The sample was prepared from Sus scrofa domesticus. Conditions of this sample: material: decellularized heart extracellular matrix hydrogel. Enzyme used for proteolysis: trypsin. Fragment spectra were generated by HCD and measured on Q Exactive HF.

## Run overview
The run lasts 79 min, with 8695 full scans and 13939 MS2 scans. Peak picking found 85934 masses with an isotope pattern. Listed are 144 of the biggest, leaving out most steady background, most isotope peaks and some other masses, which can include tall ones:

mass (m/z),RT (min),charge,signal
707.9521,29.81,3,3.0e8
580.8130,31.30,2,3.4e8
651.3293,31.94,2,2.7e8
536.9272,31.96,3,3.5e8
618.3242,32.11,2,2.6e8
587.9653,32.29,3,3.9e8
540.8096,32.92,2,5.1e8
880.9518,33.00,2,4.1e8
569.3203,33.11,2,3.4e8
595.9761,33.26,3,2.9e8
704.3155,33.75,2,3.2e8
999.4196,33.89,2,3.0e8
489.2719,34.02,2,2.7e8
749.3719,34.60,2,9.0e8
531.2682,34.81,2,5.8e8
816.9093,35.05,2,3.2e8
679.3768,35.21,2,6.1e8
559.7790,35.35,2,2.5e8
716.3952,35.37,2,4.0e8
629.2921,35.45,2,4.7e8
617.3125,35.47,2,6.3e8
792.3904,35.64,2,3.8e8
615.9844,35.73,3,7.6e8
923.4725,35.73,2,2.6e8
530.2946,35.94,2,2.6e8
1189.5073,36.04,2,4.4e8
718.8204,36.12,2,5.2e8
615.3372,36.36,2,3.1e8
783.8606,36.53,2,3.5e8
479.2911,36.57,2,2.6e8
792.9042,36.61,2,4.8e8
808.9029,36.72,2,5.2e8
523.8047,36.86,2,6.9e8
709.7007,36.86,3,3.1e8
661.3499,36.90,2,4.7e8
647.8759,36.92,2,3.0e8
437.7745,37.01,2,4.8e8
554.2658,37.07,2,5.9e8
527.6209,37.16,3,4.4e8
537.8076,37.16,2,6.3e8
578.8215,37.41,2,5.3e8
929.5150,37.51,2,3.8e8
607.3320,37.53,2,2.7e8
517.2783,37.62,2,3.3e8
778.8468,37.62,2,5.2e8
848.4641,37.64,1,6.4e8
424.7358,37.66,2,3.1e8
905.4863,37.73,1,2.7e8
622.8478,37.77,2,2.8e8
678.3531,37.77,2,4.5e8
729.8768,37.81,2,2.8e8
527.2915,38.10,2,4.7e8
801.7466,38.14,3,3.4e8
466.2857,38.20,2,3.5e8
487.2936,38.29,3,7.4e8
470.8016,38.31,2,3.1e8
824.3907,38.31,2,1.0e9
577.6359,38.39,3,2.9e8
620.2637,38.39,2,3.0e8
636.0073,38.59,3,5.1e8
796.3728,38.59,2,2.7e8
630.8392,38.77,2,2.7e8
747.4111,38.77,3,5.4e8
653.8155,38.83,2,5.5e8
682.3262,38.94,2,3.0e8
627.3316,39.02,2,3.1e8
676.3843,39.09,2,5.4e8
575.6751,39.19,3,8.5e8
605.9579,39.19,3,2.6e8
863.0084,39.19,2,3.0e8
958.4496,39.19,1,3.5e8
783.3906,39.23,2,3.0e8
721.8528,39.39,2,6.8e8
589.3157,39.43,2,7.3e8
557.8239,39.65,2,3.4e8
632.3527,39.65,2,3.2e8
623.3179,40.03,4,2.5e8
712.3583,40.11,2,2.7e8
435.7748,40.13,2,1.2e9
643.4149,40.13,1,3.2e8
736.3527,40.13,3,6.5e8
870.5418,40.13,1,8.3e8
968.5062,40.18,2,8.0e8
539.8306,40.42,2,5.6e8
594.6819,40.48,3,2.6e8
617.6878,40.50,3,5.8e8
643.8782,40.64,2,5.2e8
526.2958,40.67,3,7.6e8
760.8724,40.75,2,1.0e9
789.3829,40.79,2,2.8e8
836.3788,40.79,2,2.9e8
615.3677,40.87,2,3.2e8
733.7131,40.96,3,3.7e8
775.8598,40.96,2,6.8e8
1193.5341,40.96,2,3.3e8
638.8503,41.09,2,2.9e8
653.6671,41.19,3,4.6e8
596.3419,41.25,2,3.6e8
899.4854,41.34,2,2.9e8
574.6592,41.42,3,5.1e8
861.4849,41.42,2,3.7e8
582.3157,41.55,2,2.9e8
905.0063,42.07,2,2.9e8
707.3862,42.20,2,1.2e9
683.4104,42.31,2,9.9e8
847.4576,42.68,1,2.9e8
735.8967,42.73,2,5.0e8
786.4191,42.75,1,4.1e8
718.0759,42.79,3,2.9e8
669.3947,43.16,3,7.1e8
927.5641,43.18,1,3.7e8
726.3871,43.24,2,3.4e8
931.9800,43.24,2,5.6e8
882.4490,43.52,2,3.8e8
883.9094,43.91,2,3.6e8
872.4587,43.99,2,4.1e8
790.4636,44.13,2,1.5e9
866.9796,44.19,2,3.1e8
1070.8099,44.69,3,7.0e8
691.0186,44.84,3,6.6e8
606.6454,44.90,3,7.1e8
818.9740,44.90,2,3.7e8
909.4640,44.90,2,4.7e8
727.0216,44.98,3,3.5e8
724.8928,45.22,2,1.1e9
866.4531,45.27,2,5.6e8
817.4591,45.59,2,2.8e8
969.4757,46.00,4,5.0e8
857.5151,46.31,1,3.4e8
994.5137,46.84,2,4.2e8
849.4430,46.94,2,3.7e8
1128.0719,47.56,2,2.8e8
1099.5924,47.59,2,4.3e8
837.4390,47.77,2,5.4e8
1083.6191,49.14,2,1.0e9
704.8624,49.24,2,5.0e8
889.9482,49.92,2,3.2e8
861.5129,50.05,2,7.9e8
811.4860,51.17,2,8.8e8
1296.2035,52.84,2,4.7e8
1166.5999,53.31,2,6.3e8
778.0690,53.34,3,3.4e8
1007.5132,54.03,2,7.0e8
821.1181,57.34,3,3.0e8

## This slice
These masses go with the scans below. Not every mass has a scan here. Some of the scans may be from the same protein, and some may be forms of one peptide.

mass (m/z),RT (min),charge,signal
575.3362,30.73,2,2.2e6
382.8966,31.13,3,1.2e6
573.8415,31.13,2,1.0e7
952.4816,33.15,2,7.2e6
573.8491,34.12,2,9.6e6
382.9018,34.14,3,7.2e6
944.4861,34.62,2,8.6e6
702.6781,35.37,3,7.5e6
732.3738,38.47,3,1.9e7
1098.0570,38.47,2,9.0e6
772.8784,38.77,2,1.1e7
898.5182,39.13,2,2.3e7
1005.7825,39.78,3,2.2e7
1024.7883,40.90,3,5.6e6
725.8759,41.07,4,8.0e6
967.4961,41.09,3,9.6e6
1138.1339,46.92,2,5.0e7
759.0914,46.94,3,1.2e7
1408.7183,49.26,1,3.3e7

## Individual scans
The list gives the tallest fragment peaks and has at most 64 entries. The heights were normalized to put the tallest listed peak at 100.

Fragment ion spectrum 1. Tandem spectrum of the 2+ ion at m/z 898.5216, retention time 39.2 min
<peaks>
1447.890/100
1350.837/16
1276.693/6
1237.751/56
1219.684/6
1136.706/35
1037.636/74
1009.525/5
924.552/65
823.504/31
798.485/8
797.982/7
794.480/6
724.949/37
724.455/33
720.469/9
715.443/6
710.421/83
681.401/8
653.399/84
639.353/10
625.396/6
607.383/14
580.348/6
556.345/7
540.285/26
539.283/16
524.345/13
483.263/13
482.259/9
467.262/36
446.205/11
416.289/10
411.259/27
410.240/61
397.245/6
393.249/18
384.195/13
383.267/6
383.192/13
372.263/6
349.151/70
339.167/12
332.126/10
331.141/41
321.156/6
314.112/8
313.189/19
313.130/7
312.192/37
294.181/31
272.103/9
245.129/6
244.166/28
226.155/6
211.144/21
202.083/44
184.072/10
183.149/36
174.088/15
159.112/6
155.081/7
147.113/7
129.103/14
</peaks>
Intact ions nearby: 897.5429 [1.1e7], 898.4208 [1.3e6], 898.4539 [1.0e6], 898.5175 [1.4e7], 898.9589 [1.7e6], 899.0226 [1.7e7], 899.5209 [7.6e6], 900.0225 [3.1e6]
Putative peptide: NSFPITVITLGPPSKPK, high
From: Titin (A0A8D0P1X1)
Annotated peaks: 129.103 [y1-H2O], 147.113 [y1], 155.081 [internal GP], 174.088 [a2], 183.149 [internal PI-CO], 184.072 [b2-H2O], 202.083 [b2], 211.144 [internal PI], 226.155 [y2-H2O], 244.166 [y2], 245.129 [internal FP], 294.181 [internal PIT-H2O], 312.192 [internal PIT], 313.189 [internal PSK], 321.156 [a3], 331.141 [b3-H2O], 332.126 [b3-NH3], 339.167 [internal GPPS], 349.151 [b3], 372.263 [y3], 410.240 [internal PPSK], 411.259 [internal PITV], 446.205 [b4], 524.345 [internal PITVI], 556.345 [y5], 625.396 [internal PITVIT], 653.399 [y6], 710.421 [y7], 715.443 [y14-H2O 2+], 724.455 [y14 2+], 797.982 [y15 2+], 798.485 [y15 2+ 13C], 823.504 [y8], 924.552 [y9], 1037.636 [y10], 1136.706 [y11], 1237.751 [y12], 1350.837 [y13], 1447.890 [y14]

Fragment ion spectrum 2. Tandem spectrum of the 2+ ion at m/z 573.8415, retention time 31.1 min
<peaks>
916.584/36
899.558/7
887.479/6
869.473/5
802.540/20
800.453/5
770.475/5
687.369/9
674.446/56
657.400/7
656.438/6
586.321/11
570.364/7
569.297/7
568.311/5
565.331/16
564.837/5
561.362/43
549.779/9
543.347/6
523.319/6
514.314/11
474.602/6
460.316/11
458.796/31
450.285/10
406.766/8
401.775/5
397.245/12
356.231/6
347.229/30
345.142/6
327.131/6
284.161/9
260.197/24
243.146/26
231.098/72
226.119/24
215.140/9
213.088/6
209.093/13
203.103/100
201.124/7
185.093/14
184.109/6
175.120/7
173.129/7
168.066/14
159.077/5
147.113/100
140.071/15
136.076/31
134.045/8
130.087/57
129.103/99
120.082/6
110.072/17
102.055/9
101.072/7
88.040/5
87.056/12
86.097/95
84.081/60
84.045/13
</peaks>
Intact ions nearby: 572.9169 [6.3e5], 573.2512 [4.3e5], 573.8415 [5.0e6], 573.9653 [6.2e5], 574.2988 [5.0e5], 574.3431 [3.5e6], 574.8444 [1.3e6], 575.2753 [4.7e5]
Putative peptide: TENKLTLSIK, high
From: Titin (A0A8D0P1X1)
Annotated peaks: 84.045 [immonium E-H2O], 84.081 [immonium K-NH3], 86.097 [immonium L/I], 87.056 [immonium N], 102.055 [immonium E], 129.103 [y1-H2O], 130.087 [y1-NH3], 147.113 [y1], 173.129 [internal LS-CO], 201.124 [internal LS], 203.103 [a2], 213.088 [b2-H2O], 215.140 [internal LT], 231.098 [b2], 243.146 [internal NK], 260.197 [y2], 327.131 [b3-H2O], 345.142 [b3], 347.229 [y3], 356.231 [internal NKL], 401.775 [y7 2+], 450.285 [y8-NH3 2+], 458.796 [y8 2+], 460.316 [y4], 514.314 [y9-H2O 2+], 523.319 [y9 2+], 543.347 [y5-H2O], 561.362 [y5], 564.837 [p-H2O 2+], 565.331 [p-NH3 2+], 568.311 [b5-H2O], 569.297 [b5-NH3], 586.321 [b5], 656.438 [y6-H2O], 674.446 [y6], 687.369 [b6], 800.453 [b7], 802.540 [y7], 869.473 [b8-H2O], 887.479 [b8], 899.558 [y8-NH3], 916.584 [y8]

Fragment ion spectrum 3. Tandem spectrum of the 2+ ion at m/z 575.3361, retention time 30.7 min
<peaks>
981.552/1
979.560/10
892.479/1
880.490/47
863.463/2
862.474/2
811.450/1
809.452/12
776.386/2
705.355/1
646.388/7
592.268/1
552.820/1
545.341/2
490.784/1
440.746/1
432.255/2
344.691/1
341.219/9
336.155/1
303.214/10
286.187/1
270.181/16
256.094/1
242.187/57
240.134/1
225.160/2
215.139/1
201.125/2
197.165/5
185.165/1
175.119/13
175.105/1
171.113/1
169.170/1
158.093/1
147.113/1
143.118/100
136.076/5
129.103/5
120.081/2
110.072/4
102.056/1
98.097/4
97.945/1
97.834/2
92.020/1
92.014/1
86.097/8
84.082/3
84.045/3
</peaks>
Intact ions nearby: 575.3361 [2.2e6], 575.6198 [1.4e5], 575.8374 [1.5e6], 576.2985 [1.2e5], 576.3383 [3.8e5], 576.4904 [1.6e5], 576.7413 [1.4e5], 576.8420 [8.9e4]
Putative peptide: [Carbamidomethyl]-IVAYTIEKR, medium
From: Titin (A0A8D0P1X1), if the peptide is right
Annotated peaks: 84.045 [immonium E-H2O], 84.082 [immonium K-NH3], 86.097 [immonium L/I], 102.056 [immonium E], 136.076 [immonium Y], 143.118 [a1], 158.093 [y1-NH3], 171.113 [b1], 175.119 [y1], 215.139 [internal TI], 242.187 [a2], 270.181 [b2], 286.187 [y2-NH3], 303.214 [y2], 336.155 [internal AYT], 341.219 [b3], 432.255 [y3], 440.746 [y7 2+], 545.341 [y4], 646.388 [y5], 809.452 [y6], 862.474 [y7-H2O], 863.463 [y7-NH3], 880.490 [y7], 979.560 [y8]

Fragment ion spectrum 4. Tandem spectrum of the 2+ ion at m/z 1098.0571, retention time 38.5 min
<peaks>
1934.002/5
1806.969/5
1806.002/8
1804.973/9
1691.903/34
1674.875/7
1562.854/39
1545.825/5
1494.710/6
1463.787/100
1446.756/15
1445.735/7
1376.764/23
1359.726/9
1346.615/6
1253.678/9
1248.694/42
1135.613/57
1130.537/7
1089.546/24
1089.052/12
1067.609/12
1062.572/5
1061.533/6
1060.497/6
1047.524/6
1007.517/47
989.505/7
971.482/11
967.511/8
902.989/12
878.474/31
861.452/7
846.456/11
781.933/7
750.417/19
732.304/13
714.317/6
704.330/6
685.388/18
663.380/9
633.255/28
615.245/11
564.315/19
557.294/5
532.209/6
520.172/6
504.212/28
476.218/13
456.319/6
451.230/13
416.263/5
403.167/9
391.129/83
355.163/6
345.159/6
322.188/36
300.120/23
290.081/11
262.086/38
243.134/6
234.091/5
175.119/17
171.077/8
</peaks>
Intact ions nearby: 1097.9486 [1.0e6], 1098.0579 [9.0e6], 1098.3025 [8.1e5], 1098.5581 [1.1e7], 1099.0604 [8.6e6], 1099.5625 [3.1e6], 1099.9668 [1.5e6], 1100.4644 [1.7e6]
Putative peptide: TC[Carbamidomethyl]EIEVSQLKEQSVLEFR, high
From: Titin (A0A8D0P1X1)
Annotated peaks: 175.119 [y1], 234.091 [a2], 243.134 [internal EI], 262.086 [b2], 290.081 [internal C[Carbamidomethyl]E], 322.188 [y2], 391.129 [b3], 403.167 [internal C[Carbamidomethyl]EI], 451.230 [y3], 476.218 [a4], 504.212 [b4], 532.209 [internal C[Carbamidomethyl]EIE], 564.315 [y4], 615.245 [b5-H2O], 633.255 [b5], 663.380 [y5], 714.317 [b6-H2O], 750.417 [y6], 781.933 [y13 2+], 846.456 [y14 2+], 861.452 [y7-NH3], 878.474 [y7], 902.989 [y15 2+], 967.511 [y16 2+], 989.505 [y8-H2O], 1007.517 [y8], 1047.524 [y17 2+], 1060.497 [b9], 1089.052 [p-H2O 2+], 1089.546 [p-NH3 2+], 1135.613 [y9], 1248.694 [y10], 1359.726 [y11-NH3], 1376.764 [y11], 1446.756 [y12-NH3], 1463.787 [y12], 1545.825 [y13-NH3], 1562.854 [y13], 1674.875 [y14-NH3], 1691.903 [y14], 1804.973 [y15]

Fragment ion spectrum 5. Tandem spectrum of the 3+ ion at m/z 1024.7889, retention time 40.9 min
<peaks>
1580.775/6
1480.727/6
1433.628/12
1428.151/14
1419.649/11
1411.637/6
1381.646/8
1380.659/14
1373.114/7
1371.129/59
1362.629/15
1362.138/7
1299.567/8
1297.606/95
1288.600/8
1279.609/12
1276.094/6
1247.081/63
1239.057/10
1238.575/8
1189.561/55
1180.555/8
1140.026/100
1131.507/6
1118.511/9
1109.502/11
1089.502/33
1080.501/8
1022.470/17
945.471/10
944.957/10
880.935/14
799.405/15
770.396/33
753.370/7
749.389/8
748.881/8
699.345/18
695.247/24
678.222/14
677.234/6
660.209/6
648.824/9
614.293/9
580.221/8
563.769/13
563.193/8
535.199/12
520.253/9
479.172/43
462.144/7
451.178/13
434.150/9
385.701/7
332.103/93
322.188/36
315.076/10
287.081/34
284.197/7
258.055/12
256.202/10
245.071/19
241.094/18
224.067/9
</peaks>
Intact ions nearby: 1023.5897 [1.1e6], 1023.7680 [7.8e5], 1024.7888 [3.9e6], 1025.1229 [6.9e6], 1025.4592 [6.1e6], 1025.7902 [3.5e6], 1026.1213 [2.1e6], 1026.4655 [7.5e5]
Putative peptide: [Carbamidomethyl]-C[Carbamidomethyl]NFTDVTEC[Carbamidomethyl]QYTVTGLSPGDRYEFR, fairly high
From: Titin (A0A8D0P1X1)
Annotated peaks: 315.076 [b2-NH3], 322.188 [y2], 332.103 [b2], 385.701 [y5 2+], 451.178 [a3], 462.144 [b3-NH3], 479.172 [b3], 520.253 [y8 2+], 563.193 [b4-NH3], 563.769 [y9 2+], 580.221 [b4], 614.293 [y4], 648.824 [y11 2+], 677.234 [b5-H2O], 678.222 [b5-NH3], 695.247 [b5], 699.345 [y12 2+], 748.881 [y13 2+], 749.389 [y13 2+ 13C], 753.370 [y5-NH3], 770.396 [y5], 799.405 [y14 2+], 880.935 [y15 2+], 944.957 [y16 2+], 1022.470 [y8-NH3], 1080.501 [y18-H2O 2+], 1089.502 [y18 2+], 1109.502 [y9-NH3], 1131.507 [y19-NH3 2+], 1140.026 [y19 2+], 1180.555 [y20-H2O 2+], 1189.561 [y20 2+], 1247.081 [y21 2+], 1279.609 [y11-NH3], 1288.600 [y22-H2O 2+], 1297.606 [y22 2+], 1362.138 [y23-H2O 2+], 1362.629 [y23-NH3 2+], 1371.129 [y23 2+], 1380.659 [y12-NH3], 1419.649 [y24-NH3 2+], 1428.151 [y24 2+], 1580.775 [y14-NH3]

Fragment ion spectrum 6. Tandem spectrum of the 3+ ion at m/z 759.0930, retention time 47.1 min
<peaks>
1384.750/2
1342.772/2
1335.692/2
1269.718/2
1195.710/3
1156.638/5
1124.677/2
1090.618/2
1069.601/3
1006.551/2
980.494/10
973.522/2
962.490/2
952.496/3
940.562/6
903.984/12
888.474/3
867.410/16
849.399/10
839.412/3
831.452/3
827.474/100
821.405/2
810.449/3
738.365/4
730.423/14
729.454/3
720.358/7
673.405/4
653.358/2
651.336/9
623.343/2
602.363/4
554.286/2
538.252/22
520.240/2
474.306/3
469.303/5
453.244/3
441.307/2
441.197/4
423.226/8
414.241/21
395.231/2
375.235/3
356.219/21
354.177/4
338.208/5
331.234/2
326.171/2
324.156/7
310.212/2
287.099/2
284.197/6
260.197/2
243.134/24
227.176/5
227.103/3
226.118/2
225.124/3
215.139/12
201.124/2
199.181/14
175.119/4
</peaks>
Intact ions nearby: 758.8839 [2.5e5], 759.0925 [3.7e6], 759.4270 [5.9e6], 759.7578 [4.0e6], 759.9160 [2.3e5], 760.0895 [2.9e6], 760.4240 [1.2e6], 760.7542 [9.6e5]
Putative peptide: ELIIPPEVDLSEIPGAQVTVR, high
From: Titin (A0A8D0P1X1)
Annotated peaks: 175.119 [y1], 199.181 [internal LI-CO], 201.124 [internal LS], 215.139 [a2], 225.124 [b2-H2O], 226.118 [internal PGA], 227.103 [internal PE], 227.176 [internal LI], 243.134 [b2], 324.156 [internal PPE], 326.171 [internal PEV], 338.208 [b3-H2O], 354.177 [internal PGAQ], 356.219 [b3], 375.235 [y3], 414.241 [y8 2+], 423.226 [internal PPEV], 441.197 [internal PEVD], 441.307 [a4], 453.244 [internal PGAQV], 469.303 [b4], 474.306 [y4], 538.252 [internal PPEVD], 554.286 [internal PEVDL], 602.363 [y5], 651.336 [internal PPEVDL], 673.405 [y6], 730.423 [y7], 810.449 [y8-NH3], 827.474 [y8], 903.984 [y17 2+], 940.562 [y9], 1006.551 [b9], 1069.601 [y10], 1156.638 [y11], 1269.718 [y12], 1384.750 [y13]

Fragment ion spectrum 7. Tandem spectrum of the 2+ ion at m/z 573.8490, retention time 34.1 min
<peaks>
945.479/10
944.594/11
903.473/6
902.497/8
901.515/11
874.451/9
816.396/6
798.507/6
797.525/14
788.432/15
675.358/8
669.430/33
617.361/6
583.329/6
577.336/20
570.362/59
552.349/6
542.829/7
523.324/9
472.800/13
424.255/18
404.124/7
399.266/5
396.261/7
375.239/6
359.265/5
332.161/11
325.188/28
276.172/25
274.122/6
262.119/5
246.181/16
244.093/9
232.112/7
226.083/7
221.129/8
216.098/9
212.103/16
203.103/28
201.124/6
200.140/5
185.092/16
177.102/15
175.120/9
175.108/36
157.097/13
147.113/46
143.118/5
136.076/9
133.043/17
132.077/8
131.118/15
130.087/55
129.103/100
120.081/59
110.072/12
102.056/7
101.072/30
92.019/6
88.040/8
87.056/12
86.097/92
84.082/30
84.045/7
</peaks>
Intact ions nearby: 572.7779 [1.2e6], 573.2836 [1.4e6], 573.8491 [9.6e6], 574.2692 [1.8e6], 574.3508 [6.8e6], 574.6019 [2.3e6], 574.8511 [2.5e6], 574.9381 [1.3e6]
Putative peptide: TTFKVPNLVK, high
From: Titin (A0A8D0P1X1)
Annotated peaks: 84.082 [immonium K-NH3], 86.097 [immonium L/I], 87.056 [immonium N], 120.081 [immonium F], 129.103 [y1-H2O], 130.087 [y1-NH3], 147.113 [y1], 175.108 [a2], 185.092 [b2-H2O], 203.103 [b2], 212.103 [internal PN], 246.181 [y2], 276.172 [internal FK], 325.188 [internal PNL], 332.161 [b3-H2O], 359.265 [y3], 375.239 [internal FKV], 399.266 [y7 2+], 424.255 [internal VPNL], 472.800 [y8 2+], 523.324 [y9 2+], 570.362 [y5], 577.336 [b5], 669.430 [y6], 788.432 [b7], 797.525 [y7], 901.515 [b8], 944.594 [y8]

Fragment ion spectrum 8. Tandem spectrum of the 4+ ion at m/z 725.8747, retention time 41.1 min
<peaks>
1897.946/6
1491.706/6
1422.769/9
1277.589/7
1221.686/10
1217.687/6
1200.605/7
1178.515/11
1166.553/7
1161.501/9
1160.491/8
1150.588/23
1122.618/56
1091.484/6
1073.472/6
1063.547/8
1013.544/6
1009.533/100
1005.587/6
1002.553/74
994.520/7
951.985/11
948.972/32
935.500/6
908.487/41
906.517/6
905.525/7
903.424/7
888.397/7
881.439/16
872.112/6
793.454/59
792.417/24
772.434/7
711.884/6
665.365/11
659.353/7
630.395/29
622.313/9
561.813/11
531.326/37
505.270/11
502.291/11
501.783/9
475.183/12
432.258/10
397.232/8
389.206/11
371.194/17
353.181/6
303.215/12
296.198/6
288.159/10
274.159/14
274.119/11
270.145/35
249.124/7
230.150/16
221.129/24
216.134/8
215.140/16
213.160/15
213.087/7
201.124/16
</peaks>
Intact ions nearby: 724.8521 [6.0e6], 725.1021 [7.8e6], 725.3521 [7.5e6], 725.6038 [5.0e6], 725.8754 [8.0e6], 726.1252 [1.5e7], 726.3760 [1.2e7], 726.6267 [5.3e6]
Putative peptide: TSVTLSWTKPDFDGGSVITDYVVERK, high
From: Titin (A0A8D0P1X1)
Annotated peaks: 201.124 [internal VT], 213.087 [internal PD], 213.160 [internal VI], 215.140 [internal TL], 230.150 [internal TK], 270.145 [b3-H2O], 274.119 [internal SW], 288.159 [b3], 303.215 [y2], 371.194 [b4-H2O], 389.206 [b4], 397.232 [y6 2+], 432.258 [y3], 475.183 [internal PDFD], 502.291 [b5], 505.270 [y8 2+], 531.326 [y4], 561.813 [y9 2+], 630.395 [y5], 711.884 [y13 2+], 793.454 [y6], 908.487 [y7], 948.972 [y17 2+], 1009.533 [y8], 1063.547 [y19 2+], 1122.618 [y9], 1221.686 [y10], 1422.769 [y13]

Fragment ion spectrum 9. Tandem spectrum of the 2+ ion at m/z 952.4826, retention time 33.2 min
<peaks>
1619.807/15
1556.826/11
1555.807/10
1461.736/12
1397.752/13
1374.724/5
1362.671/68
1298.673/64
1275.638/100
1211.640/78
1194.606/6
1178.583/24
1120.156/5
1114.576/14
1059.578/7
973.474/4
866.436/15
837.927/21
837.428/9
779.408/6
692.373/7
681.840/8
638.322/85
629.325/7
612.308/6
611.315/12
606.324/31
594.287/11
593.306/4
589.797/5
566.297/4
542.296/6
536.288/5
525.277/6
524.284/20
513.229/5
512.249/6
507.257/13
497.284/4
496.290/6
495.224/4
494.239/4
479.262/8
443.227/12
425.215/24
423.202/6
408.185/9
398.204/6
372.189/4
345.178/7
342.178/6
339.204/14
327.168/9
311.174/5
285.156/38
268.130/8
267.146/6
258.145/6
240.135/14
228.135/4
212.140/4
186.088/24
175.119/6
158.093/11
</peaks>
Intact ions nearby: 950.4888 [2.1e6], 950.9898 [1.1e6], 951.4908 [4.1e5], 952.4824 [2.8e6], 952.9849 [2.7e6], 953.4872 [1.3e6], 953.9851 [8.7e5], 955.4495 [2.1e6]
Putative peptide: NAVGTVSPPSQSSGVIM[Oxidation]TR, high
From: Titin (A0A8D0P1X1)
Annotated peaks: 158.093 [a2], 175.119 [y1], 186.088 [b2], 228.135 [internal AVG], 240.135 [internal VGT-H2O], 258.145 [internal VGT], 267.146 [b3-H2O], 268.130 [b3-NH3], 285.156 [b3], 342.178 [b4], 345.178 [internal GTVS], 423.202 [y3], 425.215 [b5-H2O], 443.227 [b5], 524.284 [b6-H2O], 536.288 [y4], 542.296 [b6], 589.797 [y11 2+], 606.324 [y12-CH4SO 2+], 611.315 [b7-H2O], 629.325 [b7], 638.322 [y12 2+], 681.840 [y13 2+], 692.373 [y6], 779.408 [y7], 866.436 [y8], 1178.583 [y11], 1211.640 [y12-CH4SO], 1275.638 [y12], 1298.673 [y13-CH4SO], 1362.671 [y13], 1461.736 [y14], 1555.807 [y16-CH4SO], 1619.807 [y16]

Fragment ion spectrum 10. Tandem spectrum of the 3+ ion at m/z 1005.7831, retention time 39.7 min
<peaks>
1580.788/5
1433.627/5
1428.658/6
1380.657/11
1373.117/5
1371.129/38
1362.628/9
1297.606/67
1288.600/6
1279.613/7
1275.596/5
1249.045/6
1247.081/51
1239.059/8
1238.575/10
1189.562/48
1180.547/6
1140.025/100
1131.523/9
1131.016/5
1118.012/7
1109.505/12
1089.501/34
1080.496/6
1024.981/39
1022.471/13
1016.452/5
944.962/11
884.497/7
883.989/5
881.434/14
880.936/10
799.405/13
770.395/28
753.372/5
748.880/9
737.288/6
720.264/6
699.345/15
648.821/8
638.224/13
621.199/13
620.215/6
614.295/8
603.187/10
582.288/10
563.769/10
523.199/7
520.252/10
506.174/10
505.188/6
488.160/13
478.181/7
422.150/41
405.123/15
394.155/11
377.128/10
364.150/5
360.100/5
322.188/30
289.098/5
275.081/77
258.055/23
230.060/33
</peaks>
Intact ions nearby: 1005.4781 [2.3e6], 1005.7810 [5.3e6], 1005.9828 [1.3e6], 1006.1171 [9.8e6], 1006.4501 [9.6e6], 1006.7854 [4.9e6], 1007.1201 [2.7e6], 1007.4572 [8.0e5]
Relative to scan 5, this peptide measures about 57.02 Da lighter. Recurring here: that scan's y15 2+, y16 2+, y18 2+, y19 2+, y20 2+, y21 2+, y22 2+ and y23 2+. Shifted by that mass: scan 5's b2 to 275.081, b3 to 422.150, b4 to 523.199, b5 to 638.224.
Putative peptide: C[Carbamidomethyl]NFTDVTEC[Carbamidomethyl]QYTVTGLSPGDRYEFR, high
From: Titin (A0A8D0P1X1)
Annotated peaks: 258.055 [b2-NH3], 275.081 [b2], 289.098 [internal C[Carbamidomethyl]Q], 322.188 [y2], 364.150 [internal FTD], 394.155 [a3], 405.123 [b3-NH3], 422.150 [b3], 505.188 [b4-H2O], 506.174 [b4-NH3], 520.252 [y8 2+], 523.199 [b4], 563.769 [y9 2+], 614.295 [y4], 620.215 [b5-H2O], 621.199 [b5-NH3], 638.224 [b5], 648.821 [y11 2+], 699.345 [y12 2+], 720.264 [b6-NH3], 737.288 [b6], 748.880 [y13 2+], 753.372 [y5-NH3], 770.395 [y5], 799.405 [y14 2+], 880.936 [y15 2+], 881.434 [y15 2+ 13C], 944.962 [y16 2+], 1022.471 [y8-NH3], 1024.981 [y17 2+], 1080.496 [y18-H2O 2+], 1089.501 [y18 2+], 1109.505 [y9-NH3], 1131.016 [y19-H2O 2+], 1131.523 [y19-H2O 2+ 13C], 1140.025 [y19 2+], 1180.547 [y20-H2O 2+], 1189.562 [y20 2+], 1247.081 [y21 2+], 1279.613 [y11-NH3], 1288.600 [y22-H2O 2+], 1297.606 [y22 2+], 1362.628 [y23-NH3 2+], 1371.129 [y23 2+], 1380.657 [y12-NH3]

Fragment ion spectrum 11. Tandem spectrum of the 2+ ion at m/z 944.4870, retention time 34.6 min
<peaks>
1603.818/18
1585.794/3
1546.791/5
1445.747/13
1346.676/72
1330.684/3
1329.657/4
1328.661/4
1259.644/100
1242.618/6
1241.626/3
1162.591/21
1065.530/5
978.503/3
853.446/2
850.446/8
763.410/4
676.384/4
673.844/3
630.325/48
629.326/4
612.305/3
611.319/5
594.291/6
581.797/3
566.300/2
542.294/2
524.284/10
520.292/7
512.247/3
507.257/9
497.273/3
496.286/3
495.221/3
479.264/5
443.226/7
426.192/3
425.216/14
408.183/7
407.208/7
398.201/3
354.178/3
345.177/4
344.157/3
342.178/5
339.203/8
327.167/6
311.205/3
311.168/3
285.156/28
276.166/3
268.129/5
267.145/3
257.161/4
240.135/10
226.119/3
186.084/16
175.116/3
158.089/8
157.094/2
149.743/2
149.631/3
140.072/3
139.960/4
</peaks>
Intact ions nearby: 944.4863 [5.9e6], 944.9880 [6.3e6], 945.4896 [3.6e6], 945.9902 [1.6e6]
Relative to scan 9, the neutral mass is about 15.99 Da lighter. Recurring here: scan 9's b3, b4, b5, b6 and b7. Moved by the same mass: scan 9's y3 to 407.208, y4 to 520.292, y6 to 676.384, y7 to 763.410, y8 to 850.446.
Putative peptide: NAVGTVSPPSQSSGVIMTR, high
From: Titin (A0A8D0P1X1)
Annotated peaks: 257.161 [a3], 267.145 [b3-H2O], 268.129 [b3-NH3], 276.166 [y2], 285.156 [b3], 342.178 [b4], 345.177 [internal GTVS], 407.208 [y3], 425.216 [b5-H2O], 443.226 [b5], 520.292 [y4], 524.284 [b6-H2O], 542.294 [b6], 581.797 [y11 2+], 611.319 [b7-H2O], 612.305 [b7-NH3], 629.326 [b7], 630.325 [y12 2+], 673.844 [y13 2+], 676.384 [y6], 763.410 [y7], 850.446 [y8], 978.503 [y9], 1065.530 [y10], 1162.591 [y11], 1241.626 [y12-H2O], 1242.618 [y12-NH3], 1259.644 [y12], 1328.661 [y13-H2O], 1329.657 [y13-NH3], 1346.676 [y13], 1445.747 [y14], 1546.791 [y15], 1585.794 [y16-H2O], 1603.818 [y16]

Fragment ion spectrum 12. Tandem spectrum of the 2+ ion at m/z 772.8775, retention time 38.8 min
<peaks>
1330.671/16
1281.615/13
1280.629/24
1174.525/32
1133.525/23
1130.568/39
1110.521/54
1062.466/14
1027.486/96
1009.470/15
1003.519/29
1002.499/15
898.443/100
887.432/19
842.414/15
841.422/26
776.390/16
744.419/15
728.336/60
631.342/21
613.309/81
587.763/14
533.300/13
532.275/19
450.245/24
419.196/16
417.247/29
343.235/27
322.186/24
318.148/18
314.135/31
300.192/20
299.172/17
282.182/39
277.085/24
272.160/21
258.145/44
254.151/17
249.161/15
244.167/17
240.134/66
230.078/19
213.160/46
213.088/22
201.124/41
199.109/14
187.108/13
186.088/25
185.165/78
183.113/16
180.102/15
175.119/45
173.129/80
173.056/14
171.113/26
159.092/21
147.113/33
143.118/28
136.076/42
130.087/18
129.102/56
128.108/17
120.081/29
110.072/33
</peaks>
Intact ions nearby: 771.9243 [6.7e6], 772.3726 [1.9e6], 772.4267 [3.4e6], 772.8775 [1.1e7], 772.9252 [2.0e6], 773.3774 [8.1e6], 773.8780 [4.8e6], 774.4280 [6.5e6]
Putative peptide: VTGLM[Oxidation]EGLDYQFR, high
From: Titin (A0A8D0P1X1)
Annotated peaks: 120.081 [immonium F], 136.076 [immonium Y], 143.118 [internal GL-CO], 171.113 [internal GL], 173.129 [a2], 175.119 [y1], 183.113 [b2-H2O], 201.124 [b2], 240.134 [b3-H2O], 254.151 [internal TGL-H2O], 258.145 [b3], 272.160 [internal TGL], 277.085 [internal M[Oxidation]E], 318.148 [internal GLM[Oxidation]], 322.186 [y2], 419.196 [internal TGLM[Oxidation]], 450.245 [y3], 587.763 [y9 2+], 613.309 [y4], 728.336 [y5], 841.422 [y6], 898.443 [y7], 1009.470 [y8-H2O], 1027.486 [y8], 1110.521 [y9-CH4SO], 1174.525 [y9], 1280.629 [y11-CH4SO]

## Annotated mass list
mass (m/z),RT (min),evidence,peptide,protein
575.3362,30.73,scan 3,[Carbamidomethyl]-IVAYTIEKR (uncertain),"Titin (A0A8D0P1X1), if the peptide is right"
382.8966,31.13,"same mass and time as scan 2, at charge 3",TENKLTLSIK,Titin (A0A8D0P1X1)
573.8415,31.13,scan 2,TENKLTLSIK,Titin (A0A8D0P1X1)
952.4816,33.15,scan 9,NAVGTVSPPSQSSGVIM[Oxidation]TR,Titin (A0A8D0P1X1)
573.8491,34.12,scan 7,TTFKVPNLVK,Titin (A0A8D0P1X1)
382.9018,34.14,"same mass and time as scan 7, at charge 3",TTFKVPNLVK,Titin (A0A8D0P1X1)
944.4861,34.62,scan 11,NAVGTVSPPSQSSGVIMTR,Titin (A0A8D0P1X1)
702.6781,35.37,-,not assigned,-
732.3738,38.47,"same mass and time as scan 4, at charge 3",TC[Carbamidomethyl]EIEVSQLKEQSVLEFR,Titin (A0A8D0P1X1)
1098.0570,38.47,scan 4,TC[Carbamidomethyl]EIEVSQLKEQSVLEFR,Titin (A0A8D0P1X1)
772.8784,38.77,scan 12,VTGLM[Oxidation]EGLDYQFR,Titin (A0A8D0P1X1)
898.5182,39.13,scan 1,NSFPITVITLGPPSKPK,Titin (A0A8D0P1X1)
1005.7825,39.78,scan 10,C[Carbamidomethyl]NFTDVTEC[Carbamidomethyl]QYTVTGLSPGDRYEFR,Titin (A0A8D0P1X1)
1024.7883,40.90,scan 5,[Carbamidomethyl]-C[Carbamidomethyl]NFTDVTEC[Carbamidomethyl]QYTVTGLSPGDRYEFR,Titin (A0A8D0P1X1)
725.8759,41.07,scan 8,TSVTLSWTKPDFDGGSVITDYVVERK,Titin (A0A8D0P1X1)
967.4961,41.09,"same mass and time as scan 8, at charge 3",TSVTLSWTKPDFDGGSVITDYVVERK,Titin (A0A8D0P1X1)
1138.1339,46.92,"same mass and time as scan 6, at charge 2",ELIIPPEVDLSEIPGAQVTVR,Titin (A0A8D0P1X1)
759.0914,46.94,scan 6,ELIIPPEVDLSEIPGAQVTVR,Titin (A0A8D0P1X1)
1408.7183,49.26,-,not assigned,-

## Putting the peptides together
- Scans 1, 2, 4, 5, 6, 7, 8, 9, 10, 11 and 12: 9 peptides of Titin (A0A8D0P1X1). These scans cover residues 21085-21110, 21125-21142, 21164-21184, 21223-21232, 21253-21269, 21322-21331, 21426-21438, 21511-21535 and 21540-21558 of its 27034 residues. Scan 3 may belong here too.